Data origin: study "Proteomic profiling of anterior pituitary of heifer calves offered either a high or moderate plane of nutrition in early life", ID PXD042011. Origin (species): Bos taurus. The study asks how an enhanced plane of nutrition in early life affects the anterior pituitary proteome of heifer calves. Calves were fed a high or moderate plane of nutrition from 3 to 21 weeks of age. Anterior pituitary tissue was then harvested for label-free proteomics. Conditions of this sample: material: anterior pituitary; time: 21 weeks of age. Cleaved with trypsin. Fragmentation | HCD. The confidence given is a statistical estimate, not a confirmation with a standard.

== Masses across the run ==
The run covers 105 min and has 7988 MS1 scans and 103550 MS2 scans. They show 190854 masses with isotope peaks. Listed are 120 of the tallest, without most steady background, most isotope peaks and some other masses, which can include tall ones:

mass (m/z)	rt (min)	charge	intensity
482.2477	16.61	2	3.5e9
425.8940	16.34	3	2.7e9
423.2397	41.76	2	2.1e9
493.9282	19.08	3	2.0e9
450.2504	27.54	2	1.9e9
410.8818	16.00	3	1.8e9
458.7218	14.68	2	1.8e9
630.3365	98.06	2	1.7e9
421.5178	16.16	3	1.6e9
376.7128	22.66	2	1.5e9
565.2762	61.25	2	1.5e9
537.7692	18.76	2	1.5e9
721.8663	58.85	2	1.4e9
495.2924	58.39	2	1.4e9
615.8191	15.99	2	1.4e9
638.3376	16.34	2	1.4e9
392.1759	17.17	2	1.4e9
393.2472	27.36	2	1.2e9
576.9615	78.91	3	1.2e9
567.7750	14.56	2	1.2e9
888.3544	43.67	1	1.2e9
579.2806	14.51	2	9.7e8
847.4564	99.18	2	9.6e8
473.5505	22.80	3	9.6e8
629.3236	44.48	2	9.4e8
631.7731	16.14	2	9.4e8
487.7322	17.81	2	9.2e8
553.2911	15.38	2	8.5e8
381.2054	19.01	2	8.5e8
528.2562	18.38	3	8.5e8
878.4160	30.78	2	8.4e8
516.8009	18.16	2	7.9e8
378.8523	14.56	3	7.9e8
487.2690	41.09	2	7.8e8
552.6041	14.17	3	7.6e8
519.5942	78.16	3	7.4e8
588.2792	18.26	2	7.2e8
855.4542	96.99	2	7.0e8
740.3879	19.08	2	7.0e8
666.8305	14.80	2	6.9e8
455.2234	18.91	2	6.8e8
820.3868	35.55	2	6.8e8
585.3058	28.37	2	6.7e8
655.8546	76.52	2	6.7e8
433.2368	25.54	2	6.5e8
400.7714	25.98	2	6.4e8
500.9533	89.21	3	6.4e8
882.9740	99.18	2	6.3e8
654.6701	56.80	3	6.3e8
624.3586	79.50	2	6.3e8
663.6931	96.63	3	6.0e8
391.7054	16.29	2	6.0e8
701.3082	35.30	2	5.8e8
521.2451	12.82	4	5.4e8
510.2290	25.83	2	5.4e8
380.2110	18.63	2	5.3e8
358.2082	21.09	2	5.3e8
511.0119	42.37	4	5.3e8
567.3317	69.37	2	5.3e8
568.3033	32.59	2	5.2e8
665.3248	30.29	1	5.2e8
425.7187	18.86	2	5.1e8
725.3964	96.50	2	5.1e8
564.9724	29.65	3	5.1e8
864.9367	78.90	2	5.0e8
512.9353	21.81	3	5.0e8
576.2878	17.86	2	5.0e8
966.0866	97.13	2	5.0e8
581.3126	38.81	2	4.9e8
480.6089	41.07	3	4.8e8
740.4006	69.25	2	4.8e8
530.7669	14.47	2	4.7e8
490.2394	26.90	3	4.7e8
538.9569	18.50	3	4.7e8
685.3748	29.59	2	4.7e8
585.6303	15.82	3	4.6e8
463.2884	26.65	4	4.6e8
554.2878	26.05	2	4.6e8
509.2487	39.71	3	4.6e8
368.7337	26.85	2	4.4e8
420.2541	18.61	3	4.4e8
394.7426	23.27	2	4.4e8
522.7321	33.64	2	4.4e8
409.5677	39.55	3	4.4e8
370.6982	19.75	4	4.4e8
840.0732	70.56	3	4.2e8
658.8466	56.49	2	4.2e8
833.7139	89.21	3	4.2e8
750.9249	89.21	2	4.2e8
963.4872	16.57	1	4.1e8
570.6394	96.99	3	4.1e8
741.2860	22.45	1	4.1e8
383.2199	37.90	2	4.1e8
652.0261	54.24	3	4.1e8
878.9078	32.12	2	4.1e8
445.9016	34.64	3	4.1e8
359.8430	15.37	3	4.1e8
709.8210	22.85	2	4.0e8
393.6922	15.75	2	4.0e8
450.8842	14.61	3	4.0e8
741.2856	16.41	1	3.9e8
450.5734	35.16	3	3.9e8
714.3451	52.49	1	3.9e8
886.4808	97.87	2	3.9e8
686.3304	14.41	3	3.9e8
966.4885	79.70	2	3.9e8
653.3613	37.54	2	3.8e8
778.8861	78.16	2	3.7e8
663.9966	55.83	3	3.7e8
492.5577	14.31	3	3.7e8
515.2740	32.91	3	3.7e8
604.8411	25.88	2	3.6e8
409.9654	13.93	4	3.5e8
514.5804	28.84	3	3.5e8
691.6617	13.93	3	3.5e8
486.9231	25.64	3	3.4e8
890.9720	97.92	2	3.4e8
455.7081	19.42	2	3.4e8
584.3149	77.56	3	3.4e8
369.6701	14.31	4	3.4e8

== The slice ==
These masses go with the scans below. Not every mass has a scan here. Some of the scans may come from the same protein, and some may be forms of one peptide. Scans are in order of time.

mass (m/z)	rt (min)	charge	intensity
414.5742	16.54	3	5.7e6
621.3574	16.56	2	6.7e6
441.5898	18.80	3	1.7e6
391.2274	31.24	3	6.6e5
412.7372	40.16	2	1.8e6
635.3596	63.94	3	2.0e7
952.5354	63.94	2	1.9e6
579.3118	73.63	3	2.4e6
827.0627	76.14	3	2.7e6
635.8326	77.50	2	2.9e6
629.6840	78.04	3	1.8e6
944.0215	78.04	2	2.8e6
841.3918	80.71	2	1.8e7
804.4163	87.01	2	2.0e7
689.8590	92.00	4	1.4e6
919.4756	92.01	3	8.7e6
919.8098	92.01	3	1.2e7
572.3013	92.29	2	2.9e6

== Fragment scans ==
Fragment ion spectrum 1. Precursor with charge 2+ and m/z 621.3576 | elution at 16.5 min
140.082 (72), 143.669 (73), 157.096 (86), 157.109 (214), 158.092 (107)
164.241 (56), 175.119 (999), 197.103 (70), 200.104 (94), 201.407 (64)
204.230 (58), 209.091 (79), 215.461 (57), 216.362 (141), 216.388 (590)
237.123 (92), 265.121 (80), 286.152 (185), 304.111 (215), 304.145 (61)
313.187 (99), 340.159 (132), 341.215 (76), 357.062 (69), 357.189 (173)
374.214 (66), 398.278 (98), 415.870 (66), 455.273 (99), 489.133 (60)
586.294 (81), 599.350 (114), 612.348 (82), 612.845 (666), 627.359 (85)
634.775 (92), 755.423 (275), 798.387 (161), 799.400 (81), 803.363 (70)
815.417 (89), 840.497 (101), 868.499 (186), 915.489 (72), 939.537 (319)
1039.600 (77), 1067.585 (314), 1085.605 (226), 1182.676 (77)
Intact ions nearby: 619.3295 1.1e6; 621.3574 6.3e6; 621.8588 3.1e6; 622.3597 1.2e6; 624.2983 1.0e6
Peak annotations:
  175.119 y1 +R
  374.214 y3 +AQ
  1085.605 y10
  455.273 b4
  627.359 b6 +AT
  755.423 b7 +Q
  868.499 b8 +L
  939.537 b9 +A
  1067.585 b10 +Q
  157.109 y1-H2O
  158.092 y1-NH3
  286.152 y2-NH3
  357.189 y3-NH3
  197.103 b2-NH3
  1039.600 a10
  612.348 prec-H2O 2+
  612.845 prec-NH3 2+
  200.104 int. QA
  313.187 int. LQA
Leading candidate: RGLQATQLAQR
Est. probability: 99%

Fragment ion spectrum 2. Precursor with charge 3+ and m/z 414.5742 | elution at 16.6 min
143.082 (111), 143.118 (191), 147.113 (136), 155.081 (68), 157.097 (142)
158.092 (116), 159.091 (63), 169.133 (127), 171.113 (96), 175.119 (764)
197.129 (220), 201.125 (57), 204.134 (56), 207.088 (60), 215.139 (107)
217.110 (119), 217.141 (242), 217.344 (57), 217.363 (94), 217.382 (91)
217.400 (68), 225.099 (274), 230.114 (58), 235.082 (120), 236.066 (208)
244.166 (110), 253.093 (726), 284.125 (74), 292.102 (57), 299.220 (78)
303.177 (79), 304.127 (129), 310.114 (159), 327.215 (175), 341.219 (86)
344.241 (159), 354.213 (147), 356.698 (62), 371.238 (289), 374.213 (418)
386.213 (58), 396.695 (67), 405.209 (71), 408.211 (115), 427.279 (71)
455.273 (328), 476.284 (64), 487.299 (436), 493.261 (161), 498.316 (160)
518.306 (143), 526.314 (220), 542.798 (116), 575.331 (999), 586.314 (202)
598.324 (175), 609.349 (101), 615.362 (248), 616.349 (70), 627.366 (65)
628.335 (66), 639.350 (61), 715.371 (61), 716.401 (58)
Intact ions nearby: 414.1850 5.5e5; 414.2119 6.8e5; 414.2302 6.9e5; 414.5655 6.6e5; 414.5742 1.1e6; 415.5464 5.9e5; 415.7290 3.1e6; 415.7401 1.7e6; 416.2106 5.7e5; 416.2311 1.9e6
Same neutral mass as scan 1, in a different charge state and at about the same time. Recurring here: scan 1's b4, b6, y1 and y3.
Peak annotations:
  175.119 y1 +R
  303.177 y2 +Q
  374.213 y3 +A
  487.299 y4 +L
  615.362 y5 +Q
  716.401 y6 +T
  327.215 b3 +RGL
  455.273 b4 +Q
  526.314 b5 +A
  627.366 b6 +T
  158.092 y1-NH3
  598.324 y5-NH3
  609.349 b6-H2O
  299.220 a3
  427.279 a4
  498.316 a5
Leading candidate: RGLQATQLAQR
Est. probability: 99%
Likely also present: DHGFPVR [z=2] - b2 253.093, b3 310.114, y3 371.238, y4 518.306, y5 575.331

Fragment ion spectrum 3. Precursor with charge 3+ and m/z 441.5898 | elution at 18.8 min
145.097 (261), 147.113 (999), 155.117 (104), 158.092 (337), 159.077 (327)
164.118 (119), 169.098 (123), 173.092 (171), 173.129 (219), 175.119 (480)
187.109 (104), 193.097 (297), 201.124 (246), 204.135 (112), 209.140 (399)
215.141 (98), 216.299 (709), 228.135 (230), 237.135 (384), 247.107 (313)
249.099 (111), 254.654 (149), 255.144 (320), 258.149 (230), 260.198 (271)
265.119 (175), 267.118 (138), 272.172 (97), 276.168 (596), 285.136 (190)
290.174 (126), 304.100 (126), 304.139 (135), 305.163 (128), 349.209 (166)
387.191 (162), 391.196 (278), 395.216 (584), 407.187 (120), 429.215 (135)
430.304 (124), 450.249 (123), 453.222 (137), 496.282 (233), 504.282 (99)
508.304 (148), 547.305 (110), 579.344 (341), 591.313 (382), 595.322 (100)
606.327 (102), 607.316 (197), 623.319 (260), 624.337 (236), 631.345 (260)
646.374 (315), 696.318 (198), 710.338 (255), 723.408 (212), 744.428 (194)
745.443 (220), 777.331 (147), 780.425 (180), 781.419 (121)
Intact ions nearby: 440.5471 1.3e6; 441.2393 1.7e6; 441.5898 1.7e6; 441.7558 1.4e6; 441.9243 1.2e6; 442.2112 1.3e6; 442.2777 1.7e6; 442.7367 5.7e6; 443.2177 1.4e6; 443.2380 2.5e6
Peak annotations:
  147.113 y1 +K
  631.345 y5
  744.428 y6 +L
  395.216 b3 +TRH
  508.304 b4 +L
  254.654 b4 2+
  579.344 b5 +A
  290.174 b5 2+
  258.149 y2-H2O
  387.191 y3-NH3
Leading candidate: TRHLALNLQEK
Est. probability: 98%

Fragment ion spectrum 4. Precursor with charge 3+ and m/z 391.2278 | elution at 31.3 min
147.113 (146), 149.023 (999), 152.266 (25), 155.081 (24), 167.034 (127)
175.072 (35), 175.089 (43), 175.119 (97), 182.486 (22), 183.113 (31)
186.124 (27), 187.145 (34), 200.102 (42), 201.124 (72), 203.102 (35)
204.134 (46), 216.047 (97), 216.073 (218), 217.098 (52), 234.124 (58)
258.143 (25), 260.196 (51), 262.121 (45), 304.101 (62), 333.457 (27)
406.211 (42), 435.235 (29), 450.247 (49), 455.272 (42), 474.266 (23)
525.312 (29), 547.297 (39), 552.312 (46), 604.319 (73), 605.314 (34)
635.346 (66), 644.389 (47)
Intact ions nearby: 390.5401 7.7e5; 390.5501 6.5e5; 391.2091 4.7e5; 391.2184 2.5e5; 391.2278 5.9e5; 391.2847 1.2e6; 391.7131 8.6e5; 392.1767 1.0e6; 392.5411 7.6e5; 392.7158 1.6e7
Peak annotations:
  175.119 y1 +R
  450.247 y3 +FQ
  547.297 y4 +P
  604.319 y5 +G
  455.272 b4
Leading candidate: GRQIIGPFQR
Est. probability: 85%

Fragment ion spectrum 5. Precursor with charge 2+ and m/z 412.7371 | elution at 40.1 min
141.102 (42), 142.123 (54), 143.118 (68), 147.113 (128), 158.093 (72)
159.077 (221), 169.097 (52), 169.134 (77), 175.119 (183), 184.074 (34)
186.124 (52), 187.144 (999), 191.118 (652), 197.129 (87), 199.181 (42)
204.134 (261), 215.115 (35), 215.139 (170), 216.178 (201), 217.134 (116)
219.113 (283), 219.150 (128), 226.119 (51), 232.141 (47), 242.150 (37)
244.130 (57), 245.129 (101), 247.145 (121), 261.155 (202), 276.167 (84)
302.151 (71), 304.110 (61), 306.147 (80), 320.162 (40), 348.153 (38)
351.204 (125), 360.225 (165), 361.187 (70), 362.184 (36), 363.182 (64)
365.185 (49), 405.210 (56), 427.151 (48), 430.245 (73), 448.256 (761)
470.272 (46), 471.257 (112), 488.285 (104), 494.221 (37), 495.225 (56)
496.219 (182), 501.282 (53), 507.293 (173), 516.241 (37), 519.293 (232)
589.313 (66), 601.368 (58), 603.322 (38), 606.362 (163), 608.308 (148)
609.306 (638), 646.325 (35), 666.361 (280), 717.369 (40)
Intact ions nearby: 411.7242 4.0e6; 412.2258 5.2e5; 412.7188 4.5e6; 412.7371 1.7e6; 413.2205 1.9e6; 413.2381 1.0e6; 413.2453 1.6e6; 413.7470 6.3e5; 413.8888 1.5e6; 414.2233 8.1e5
Peak annotations:
  147.113 y1 +K
  261.155 y2 +N
  360.225 y3 +V
  507.293 y4 +F
  606.362 y5 +V
  219.113 b2 +AF
  244.130 y2-NH3
  191.118 a2
  361.187 int. FVN
Leading candidate: AFVFVNK
Est. probability: 99%
Likely also present: SAFAPFGK [z=2] - b2 159.077, y2 204.134, b3 306.147, y3 351.204, y4 448.256, y5 519.293, y6 666.361

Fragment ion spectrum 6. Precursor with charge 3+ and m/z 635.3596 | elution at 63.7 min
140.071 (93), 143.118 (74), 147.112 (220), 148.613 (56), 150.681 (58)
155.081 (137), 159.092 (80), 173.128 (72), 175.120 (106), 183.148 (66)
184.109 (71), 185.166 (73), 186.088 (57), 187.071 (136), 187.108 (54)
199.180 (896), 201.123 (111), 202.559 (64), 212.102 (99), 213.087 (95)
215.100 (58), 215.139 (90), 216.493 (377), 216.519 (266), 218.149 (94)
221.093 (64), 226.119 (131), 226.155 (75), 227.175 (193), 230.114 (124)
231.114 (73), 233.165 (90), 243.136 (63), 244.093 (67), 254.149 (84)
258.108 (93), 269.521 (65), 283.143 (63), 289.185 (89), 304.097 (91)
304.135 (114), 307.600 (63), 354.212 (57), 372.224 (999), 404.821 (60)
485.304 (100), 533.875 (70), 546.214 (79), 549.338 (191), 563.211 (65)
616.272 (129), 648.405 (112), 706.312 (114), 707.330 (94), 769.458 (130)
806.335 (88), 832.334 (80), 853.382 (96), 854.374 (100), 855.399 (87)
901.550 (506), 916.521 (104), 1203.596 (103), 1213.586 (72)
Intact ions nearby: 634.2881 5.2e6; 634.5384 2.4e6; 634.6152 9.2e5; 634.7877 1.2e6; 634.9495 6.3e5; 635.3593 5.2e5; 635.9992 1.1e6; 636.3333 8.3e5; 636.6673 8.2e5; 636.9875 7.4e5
Peak annotations:
  147.112 y1 +K
  218.149 y2 +A
  289.185 y3 +A
  549.338 y5 +FI
  648.405 y6 +V
  901.550 y9 +PGV
  230.114 b2 +QT
  201.123 y2-NH3
  212.102 b2-H2O
  213.087 b2-NH3
  546.214 b5-NH3
  616.272 b6-H2O
  254.149 int. PGV
  258.108 int. GEA
  354.212 int. KQP
Leading candidate: QTFGEAIKQPGVVFIAAK
Est. probability: 90%

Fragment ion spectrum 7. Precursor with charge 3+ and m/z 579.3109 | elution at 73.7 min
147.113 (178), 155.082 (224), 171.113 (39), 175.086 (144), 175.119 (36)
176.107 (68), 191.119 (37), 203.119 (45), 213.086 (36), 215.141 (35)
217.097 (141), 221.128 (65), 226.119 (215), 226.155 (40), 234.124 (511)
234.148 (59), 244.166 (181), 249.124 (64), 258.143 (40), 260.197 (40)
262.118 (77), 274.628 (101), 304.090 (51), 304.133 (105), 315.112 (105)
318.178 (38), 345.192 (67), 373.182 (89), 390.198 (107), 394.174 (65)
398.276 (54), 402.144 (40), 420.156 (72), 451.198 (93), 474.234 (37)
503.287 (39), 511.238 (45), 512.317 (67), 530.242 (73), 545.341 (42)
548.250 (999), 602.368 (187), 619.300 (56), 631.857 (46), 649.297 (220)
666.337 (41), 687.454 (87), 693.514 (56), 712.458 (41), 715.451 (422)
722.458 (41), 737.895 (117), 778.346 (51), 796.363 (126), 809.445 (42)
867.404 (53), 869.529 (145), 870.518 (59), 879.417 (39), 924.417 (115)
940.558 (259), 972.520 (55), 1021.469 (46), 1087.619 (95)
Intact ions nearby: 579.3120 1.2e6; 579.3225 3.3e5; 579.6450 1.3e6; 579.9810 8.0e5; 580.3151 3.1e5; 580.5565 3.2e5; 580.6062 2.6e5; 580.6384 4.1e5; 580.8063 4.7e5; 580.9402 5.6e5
Peak annotations:
  147.113 y1 +K
  234.148 y2 +S
  394.174 y3 +C(cam)
  451.198 y4 +G
  548.250 y5 +P
  274.628 y5 2+
  649.297 y6 +T
  796.363 y7 +F
  867.404 y8 +A
  924.417 y9 +G
  1021.469 y10 +P
  511.238 y10 2+
  398.276 b4
  545.341 b5 +F
  602.368 b6 +G
  715.451 b7 +L
  869.529 b9 +PG
  940.558 b10 +A
  1087.619 b11 +F
  217.097 y4-H2O 2+
  530.242 y5-H2O
  778.346 y7-H2O
  687.454 a7
  155.082 int. PG
  171.113 int. GL
  221.128 int. FT-CO
  226.119 int. PGA
  249.124 int. FT
  315.112 int. PGC(cam)
  318.178 int. LFG
  402.144 int. PGC(cam)S
  474.234 int. PGAFT
Leading candidate: KGVLFGLPGAFTPGC(cam)SK
Est. probability: 99%

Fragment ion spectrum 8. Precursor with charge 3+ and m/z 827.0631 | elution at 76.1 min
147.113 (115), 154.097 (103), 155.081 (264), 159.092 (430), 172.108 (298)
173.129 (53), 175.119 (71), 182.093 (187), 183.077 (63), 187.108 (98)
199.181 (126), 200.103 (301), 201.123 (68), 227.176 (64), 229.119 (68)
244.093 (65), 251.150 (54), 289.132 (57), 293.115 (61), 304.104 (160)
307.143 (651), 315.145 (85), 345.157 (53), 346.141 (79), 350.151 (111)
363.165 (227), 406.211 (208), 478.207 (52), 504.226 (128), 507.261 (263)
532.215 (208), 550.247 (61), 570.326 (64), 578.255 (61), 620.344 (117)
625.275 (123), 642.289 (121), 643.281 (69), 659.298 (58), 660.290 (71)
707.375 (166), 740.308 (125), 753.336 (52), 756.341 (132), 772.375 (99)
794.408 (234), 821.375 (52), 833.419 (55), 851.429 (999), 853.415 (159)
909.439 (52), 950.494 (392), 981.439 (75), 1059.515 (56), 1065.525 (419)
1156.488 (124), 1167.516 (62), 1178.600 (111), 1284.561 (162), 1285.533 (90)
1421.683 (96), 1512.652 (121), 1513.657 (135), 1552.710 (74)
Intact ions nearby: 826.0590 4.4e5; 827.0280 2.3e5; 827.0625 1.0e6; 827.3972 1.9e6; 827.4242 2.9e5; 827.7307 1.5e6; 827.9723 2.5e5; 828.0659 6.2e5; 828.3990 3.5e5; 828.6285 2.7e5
Peak annotations:
  147.113 y1 +K
  307.143 y2 +C(cam)
  406.211 y3 +V
  507.261 y4 +T
  620.344 y5 +L
  707.375 y6 +S
  794.408 y7 +S
  851.429 y8 +G
  950.494 y9 +V
  1065.525 y10 +D
  1178.600 y11 +L
  1421.683 y13 +DQ
  200.103 b2 +QA
  363.165 b3 +Y
  289.132 y2-H2O
  833.419 y8-H2O
  182.093 b2-H2O
  183.077 b2-NH3
  345.157 b3-H2O
  346.141 b3-NH3
  532.215 b4-NH3
  659.298 b5-H2O
  772.375 b6-H2O
  909.439 b7-H2O
  1156.488 b9-NH3
  578.255 b9-H2O 2+
  642.289 b10-H2O 2+
  1512.652 b12-NH3
  756.341 b12-H2O 2+
  172.108 a2
  173.129 int. SL-CO
  201.123 int. SL
  229.119 int. LD
  244.093 int. DQ
  251.150 int. IH
  315.145 int. WQ
  350.151 int. YW
  478.207 int. YWQ
  159.092 imm(W)
  1513.657 b12-NH3 iso1
Leading candidate: QAYWQIHMDQLDVGSSLTVC(cam)K
Est. probability: 99%

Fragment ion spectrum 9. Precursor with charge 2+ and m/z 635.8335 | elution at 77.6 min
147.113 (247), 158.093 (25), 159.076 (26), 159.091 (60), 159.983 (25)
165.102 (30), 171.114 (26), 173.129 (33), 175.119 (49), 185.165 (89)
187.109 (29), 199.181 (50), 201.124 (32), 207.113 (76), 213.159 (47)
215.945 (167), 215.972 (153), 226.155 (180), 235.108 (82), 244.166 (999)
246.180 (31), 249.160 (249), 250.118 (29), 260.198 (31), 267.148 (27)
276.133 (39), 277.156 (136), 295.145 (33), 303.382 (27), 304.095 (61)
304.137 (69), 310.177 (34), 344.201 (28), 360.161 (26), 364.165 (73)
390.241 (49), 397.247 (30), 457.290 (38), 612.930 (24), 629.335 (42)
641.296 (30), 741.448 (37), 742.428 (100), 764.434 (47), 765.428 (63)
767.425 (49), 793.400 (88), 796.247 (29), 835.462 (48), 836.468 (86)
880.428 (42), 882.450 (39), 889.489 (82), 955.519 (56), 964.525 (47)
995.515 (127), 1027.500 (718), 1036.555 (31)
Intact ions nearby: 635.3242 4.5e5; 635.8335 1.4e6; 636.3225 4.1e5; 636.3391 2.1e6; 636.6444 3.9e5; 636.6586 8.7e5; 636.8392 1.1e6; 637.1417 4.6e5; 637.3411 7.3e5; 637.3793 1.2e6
Peak annotations:
  147.113 y1 +K
  244.166 y2 +P
  629.335 y5 +NRD
  742.428 y6 +L
  889.489 y7 +F
  1036.555 y8 +F
  235.108 b2 +FS
  1027.500 b8
  226.155 y2-H2O
  364.165 b3-H2O
  207.113 a2
  267.148 int. FF-CO
  295.145 int. FF
Leading candidate: FSFFLNRDPK
Est. probability: 99%

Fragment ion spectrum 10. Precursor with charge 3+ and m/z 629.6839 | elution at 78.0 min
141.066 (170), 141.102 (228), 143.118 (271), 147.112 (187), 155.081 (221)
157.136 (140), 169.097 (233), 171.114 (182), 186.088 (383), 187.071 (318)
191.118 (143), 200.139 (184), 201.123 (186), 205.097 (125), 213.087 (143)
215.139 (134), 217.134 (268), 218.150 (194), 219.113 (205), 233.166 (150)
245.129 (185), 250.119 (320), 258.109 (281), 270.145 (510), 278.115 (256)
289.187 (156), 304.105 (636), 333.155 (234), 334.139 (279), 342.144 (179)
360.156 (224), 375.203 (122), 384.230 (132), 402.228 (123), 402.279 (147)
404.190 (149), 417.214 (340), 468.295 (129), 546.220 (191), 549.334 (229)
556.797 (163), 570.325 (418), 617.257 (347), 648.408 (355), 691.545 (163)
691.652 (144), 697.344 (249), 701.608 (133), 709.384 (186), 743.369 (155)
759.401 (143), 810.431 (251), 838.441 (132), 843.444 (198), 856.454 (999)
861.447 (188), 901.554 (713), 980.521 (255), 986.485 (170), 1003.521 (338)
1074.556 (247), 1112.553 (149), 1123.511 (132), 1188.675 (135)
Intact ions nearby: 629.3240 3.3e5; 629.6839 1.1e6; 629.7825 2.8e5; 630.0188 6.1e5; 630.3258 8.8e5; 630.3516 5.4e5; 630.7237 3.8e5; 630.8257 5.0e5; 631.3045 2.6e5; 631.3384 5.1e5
Against scan 6, this peptide measures about 17.03 Da lighter. Recurring here: scan 6's y1, y2, y3, y5, y6 and y9. Moved by the same mass: scan 6's b2 to 213.087.
Peak annotations:
  147.112 y1 +K
  218.150 y2 +A
  289.187 y3 +A
  549.334 y5 +FI
  648.408 y6 +V
  901.554 y9 +PGV
  213.087 b2 +(pyro)-QT
  360.156 b3 +F
  546.220 b5 +GE
  617.257 b6 +A
  986.485 b9 +IKQ
  200.139 y2-H2O
  201.123 y2-NH3
  342.144 b3-H2O
  258.109 int. GEA
  334.139 int. FGE
Leading candidate: (pyro)-QTFGEAIKQPGVVFIAAK
Est. probability: 99%

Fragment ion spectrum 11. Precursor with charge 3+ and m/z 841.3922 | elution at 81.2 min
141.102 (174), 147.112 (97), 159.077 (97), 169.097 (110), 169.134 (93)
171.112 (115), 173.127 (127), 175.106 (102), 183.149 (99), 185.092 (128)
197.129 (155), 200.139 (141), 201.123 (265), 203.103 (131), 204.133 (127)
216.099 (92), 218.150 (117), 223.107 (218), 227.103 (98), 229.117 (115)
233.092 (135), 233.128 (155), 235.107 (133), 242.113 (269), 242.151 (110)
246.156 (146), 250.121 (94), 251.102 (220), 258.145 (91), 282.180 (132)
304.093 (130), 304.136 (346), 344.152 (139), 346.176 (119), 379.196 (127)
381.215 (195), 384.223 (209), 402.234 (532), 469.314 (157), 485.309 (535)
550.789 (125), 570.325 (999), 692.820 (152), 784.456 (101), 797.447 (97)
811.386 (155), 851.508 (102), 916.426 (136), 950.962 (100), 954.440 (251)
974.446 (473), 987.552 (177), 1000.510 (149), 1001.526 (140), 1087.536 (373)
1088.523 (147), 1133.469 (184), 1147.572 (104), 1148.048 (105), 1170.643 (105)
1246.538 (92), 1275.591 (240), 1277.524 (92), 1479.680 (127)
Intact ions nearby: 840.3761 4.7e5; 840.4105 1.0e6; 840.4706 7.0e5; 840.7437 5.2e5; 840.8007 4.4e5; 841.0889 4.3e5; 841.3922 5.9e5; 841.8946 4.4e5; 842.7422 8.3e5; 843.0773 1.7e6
Peak annotations: none made
Leading candidate: no reliable match
Several fragments fit a peptide of similar m/z: TTGFGMIYDSLDYAK [z=2] - y1 147.112, b2 203.103, y2 218.150, y3 381.215, y7 811.386, y8 974.446, y9 1087.536, y11 1275.591, y13 1479.680

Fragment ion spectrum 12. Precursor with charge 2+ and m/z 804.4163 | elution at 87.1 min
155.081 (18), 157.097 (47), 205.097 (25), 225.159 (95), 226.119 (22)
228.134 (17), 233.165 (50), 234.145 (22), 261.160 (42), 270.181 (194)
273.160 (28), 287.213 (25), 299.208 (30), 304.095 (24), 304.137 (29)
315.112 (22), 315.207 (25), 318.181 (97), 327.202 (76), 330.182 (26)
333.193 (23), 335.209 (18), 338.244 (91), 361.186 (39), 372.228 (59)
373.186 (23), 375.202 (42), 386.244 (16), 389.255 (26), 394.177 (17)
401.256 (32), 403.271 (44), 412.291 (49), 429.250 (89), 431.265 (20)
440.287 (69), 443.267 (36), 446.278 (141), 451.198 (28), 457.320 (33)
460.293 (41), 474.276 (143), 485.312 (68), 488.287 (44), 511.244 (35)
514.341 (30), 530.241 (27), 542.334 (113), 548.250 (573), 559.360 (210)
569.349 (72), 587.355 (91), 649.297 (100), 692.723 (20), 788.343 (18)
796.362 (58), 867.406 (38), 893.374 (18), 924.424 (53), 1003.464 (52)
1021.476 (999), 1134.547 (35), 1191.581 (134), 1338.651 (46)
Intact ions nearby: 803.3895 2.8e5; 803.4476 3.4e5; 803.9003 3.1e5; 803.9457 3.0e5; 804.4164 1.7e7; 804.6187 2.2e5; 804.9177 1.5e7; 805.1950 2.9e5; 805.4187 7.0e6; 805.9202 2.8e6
Against scan 7, the neutral mass is about 128.09 Da lighter. Shared peaks include that scan's y4, y5, y6, y7, y8, y9, y10 and y10 2+. Moved by the same mass: that scan's b4 to 270.181 (b3 here), b7 to 587.355 (b6 here).
Peak annotations:
  234.145 y2 +SK
  394.177 y3 +C(cam)
  451.198 y4 +G
  548.250 y5 +P
  649.297 y6 +T
  796.362 y7 +F
  867.406 y8 +A
  924.424 y9 +G
  1021.476 y10 +P
  511.244 y10 2+
  1191.581 y12 +GL
  1338.651 y13 +F
  157.097 b2 +GV
  270.181 b3 +L
  587.355 b6 +FGL
  530.241 y5-H2O
  1003.464 y10-H2O
  569.349 b6-H2O
  559.360 a6
  155.081 int. PG
  205.097 int. FG
  226.119 int. PGA
  233.165 int. LF-CO
  261.160 int. LF
  315.112 int. PGC(cam)
  318.181 int. LFG
  373.186 int. PGAF
  431.265 int. LFGL
Leading candidate: GVLFGLPGAFTPGC(cam)SK
Est. probability: 99%

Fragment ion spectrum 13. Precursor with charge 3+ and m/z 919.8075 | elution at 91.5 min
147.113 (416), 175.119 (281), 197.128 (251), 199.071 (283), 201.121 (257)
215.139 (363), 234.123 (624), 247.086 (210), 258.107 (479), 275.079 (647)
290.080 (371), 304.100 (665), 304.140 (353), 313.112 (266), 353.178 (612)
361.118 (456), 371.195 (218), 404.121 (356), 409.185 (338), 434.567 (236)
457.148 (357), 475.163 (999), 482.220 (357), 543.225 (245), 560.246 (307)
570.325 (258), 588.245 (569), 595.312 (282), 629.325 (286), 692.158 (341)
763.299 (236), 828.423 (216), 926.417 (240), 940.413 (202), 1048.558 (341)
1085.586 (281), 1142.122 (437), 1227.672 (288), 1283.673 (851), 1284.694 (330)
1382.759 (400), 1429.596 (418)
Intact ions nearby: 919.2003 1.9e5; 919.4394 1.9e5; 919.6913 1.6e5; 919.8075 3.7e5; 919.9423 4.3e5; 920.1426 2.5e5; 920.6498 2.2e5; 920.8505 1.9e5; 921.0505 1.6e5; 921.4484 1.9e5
Peak annotations:
  147.113 y1 +K
  1227.672 y10
  1284.694 y11 +G
  1085.586 y20 2+
  1142.122 y21 2+ +I
  275.079 b3 +GGC(cam)
  404.121 b4 +E
  475.163 b5 +A
  588.245 b6 +I
  457.148 b5-H2O
  247.086 a3
  361.118 int. C(cam)EA
Leading candidate: GGC(cam)EAIVDTGTSLIVGPVEEVRELQ(deam)K
Est. probability: 80%

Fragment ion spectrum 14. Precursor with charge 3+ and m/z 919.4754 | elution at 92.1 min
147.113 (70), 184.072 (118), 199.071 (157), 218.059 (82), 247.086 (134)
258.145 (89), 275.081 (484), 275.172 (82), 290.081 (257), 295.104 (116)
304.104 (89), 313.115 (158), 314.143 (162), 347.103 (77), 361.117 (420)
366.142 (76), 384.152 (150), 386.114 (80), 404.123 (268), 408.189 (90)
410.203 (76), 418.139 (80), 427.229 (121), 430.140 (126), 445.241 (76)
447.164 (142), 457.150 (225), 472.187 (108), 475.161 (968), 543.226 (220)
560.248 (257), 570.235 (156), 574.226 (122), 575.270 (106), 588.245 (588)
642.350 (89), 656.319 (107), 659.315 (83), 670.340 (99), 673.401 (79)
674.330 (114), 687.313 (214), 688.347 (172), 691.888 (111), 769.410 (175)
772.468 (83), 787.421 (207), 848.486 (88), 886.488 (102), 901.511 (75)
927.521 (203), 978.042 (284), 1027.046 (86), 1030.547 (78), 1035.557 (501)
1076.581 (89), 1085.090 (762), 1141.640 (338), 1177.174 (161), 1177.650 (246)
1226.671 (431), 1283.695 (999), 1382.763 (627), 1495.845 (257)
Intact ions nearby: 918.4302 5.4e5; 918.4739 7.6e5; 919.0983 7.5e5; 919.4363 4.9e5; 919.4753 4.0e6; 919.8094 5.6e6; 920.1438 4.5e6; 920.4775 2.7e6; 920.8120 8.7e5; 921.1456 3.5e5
Peak annotations:
  147.113 y1 +K
  275.172 y2 +Q
  673.401 y5 +REL
  772.468 y6 +V
  901.511 y7 +E
  1030.547 y8 +E
  1226.671 y10 +PV
  1283.695 y11 +G
  642.350 y11 2+
  1382.763 y12 +V
  691.888 y12 2+
  1495.845 y13 +I
  848.486 y15 2+ +SL
  927.521 y17 2+ +GT
  978.042 y18 2+ +T
  1035.557 y19 2+ +D
  1085.090 y20 2+ +V
  1141.640 y21 2+ +I
  275.081 b3 +GGC(cam)
  404.123 b4 +E
  475.161 b5 +A
  588.245 b6 +I
  687.313 b7 +V
  258.145 y2-NH3
  1027.046 y19-NH3 2+
  1076.581 y20-NH3 2+
  386.114 b4-H2O
  457.150 b5-H2O
  570.235 b6-H2O
  247.086 a3
  447.164 a5
  560.248 a6
  659.315 a7
  218.059 int. GC(cam)
  290.081 int. C(cam)E
  347.103 int. GC(cam)E
  361.117 int. C(cam)EA
  418.139 int. GC(cam)EA
Leading candidate: GGC(cam)EAIVDTGTSLIVGPVEEVRELQK
Est. probability: 99%

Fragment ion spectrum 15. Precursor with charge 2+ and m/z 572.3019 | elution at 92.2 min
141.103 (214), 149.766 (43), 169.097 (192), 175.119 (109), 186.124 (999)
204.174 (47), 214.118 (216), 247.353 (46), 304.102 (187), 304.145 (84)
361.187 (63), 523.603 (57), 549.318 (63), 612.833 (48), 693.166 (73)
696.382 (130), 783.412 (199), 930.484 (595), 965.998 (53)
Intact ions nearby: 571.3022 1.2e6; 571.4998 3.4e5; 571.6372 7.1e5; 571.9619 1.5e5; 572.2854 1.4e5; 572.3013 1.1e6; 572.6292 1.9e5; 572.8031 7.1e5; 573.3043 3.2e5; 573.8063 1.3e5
Peak annotations:
  175.119 y1 +R
  549.318 y4 +FLN
  696.382 y5 +F
  783.412 y6 +S
  930.484 y7 +F
  214.118 b2 +NV
  361.187 b3 +F
  186.124 a2
Leading candidate: NVFSFFLNR
Est. probability: 99%

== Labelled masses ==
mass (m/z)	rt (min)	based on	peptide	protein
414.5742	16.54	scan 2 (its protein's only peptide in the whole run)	RGLQATQLAQR	TSTD1 (rests on one peptide)
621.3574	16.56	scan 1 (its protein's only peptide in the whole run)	RGLQATQLAQR	TSTD1 (rests on one peptide)
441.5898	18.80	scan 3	TRHLALNLQEK	SMC1A
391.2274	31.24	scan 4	GRQIIGPFQR	SMC1A
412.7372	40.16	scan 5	AFVFVNK	SPART
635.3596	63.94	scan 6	QTFGEAIKQPGVVFIAAK	CTSD
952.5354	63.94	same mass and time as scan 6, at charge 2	QTFGEAIKQPGVVFIAAK	CTSD
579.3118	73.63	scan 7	KGVLFGLPGAFTPGC(cam)SK	PRDX5
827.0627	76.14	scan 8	QAYWQIHMDQLDVGSSLTVC(cam)K	CTSD
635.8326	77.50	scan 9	FSFFLNRDPK	CTSD
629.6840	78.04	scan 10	(pyro)-QTFGEAIKQPGVVFIAAK	CTSD
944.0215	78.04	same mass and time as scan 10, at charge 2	(pyro)-QTFGEAIKQPGVVFIAAK	CTSD
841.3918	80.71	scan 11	no label	-
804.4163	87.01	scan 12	GVLFGLPGAFTPGC(cam)SK	PRDX5
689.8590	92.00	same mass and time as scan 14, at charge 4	GGC(cam)EAIVDTGTSLIVGPVEEVRELQK	CTSD
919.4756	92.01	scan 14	GGC(cam)EAIVDTGTSLIVGPVEEVRELQK	CTSD
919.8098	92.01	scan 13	GGC(cam)EAIVDTGTSLIVGPVEEVRELQ(deam)K (uncertain)	CTSD, if the peptide is right
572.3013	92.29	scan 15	NVFSFFLNR	CTSD

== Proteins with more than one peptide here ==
- Scans 3 and 4: 2 peptides of Structural maintenance of chromosomes protein 1A (SMC1A, O97593). These scans cover residues 17-26 and 724-734 of its 1233 residues.
- Scans 6, 8, 9, 10, 14 and 15: 5 peptides of Cathepsin D (CTSD, P80209). These scans cover residues 155-172, 205-216 and 245-291 of its 390 residues. Scan 13 may belong here too.
- Scans 7 and 12: 2 peptides of Peroxiredoxin-5, mitochondrial (PRDX5, Q9BGI1). These scans cover residues 91-107 of its 219 residues.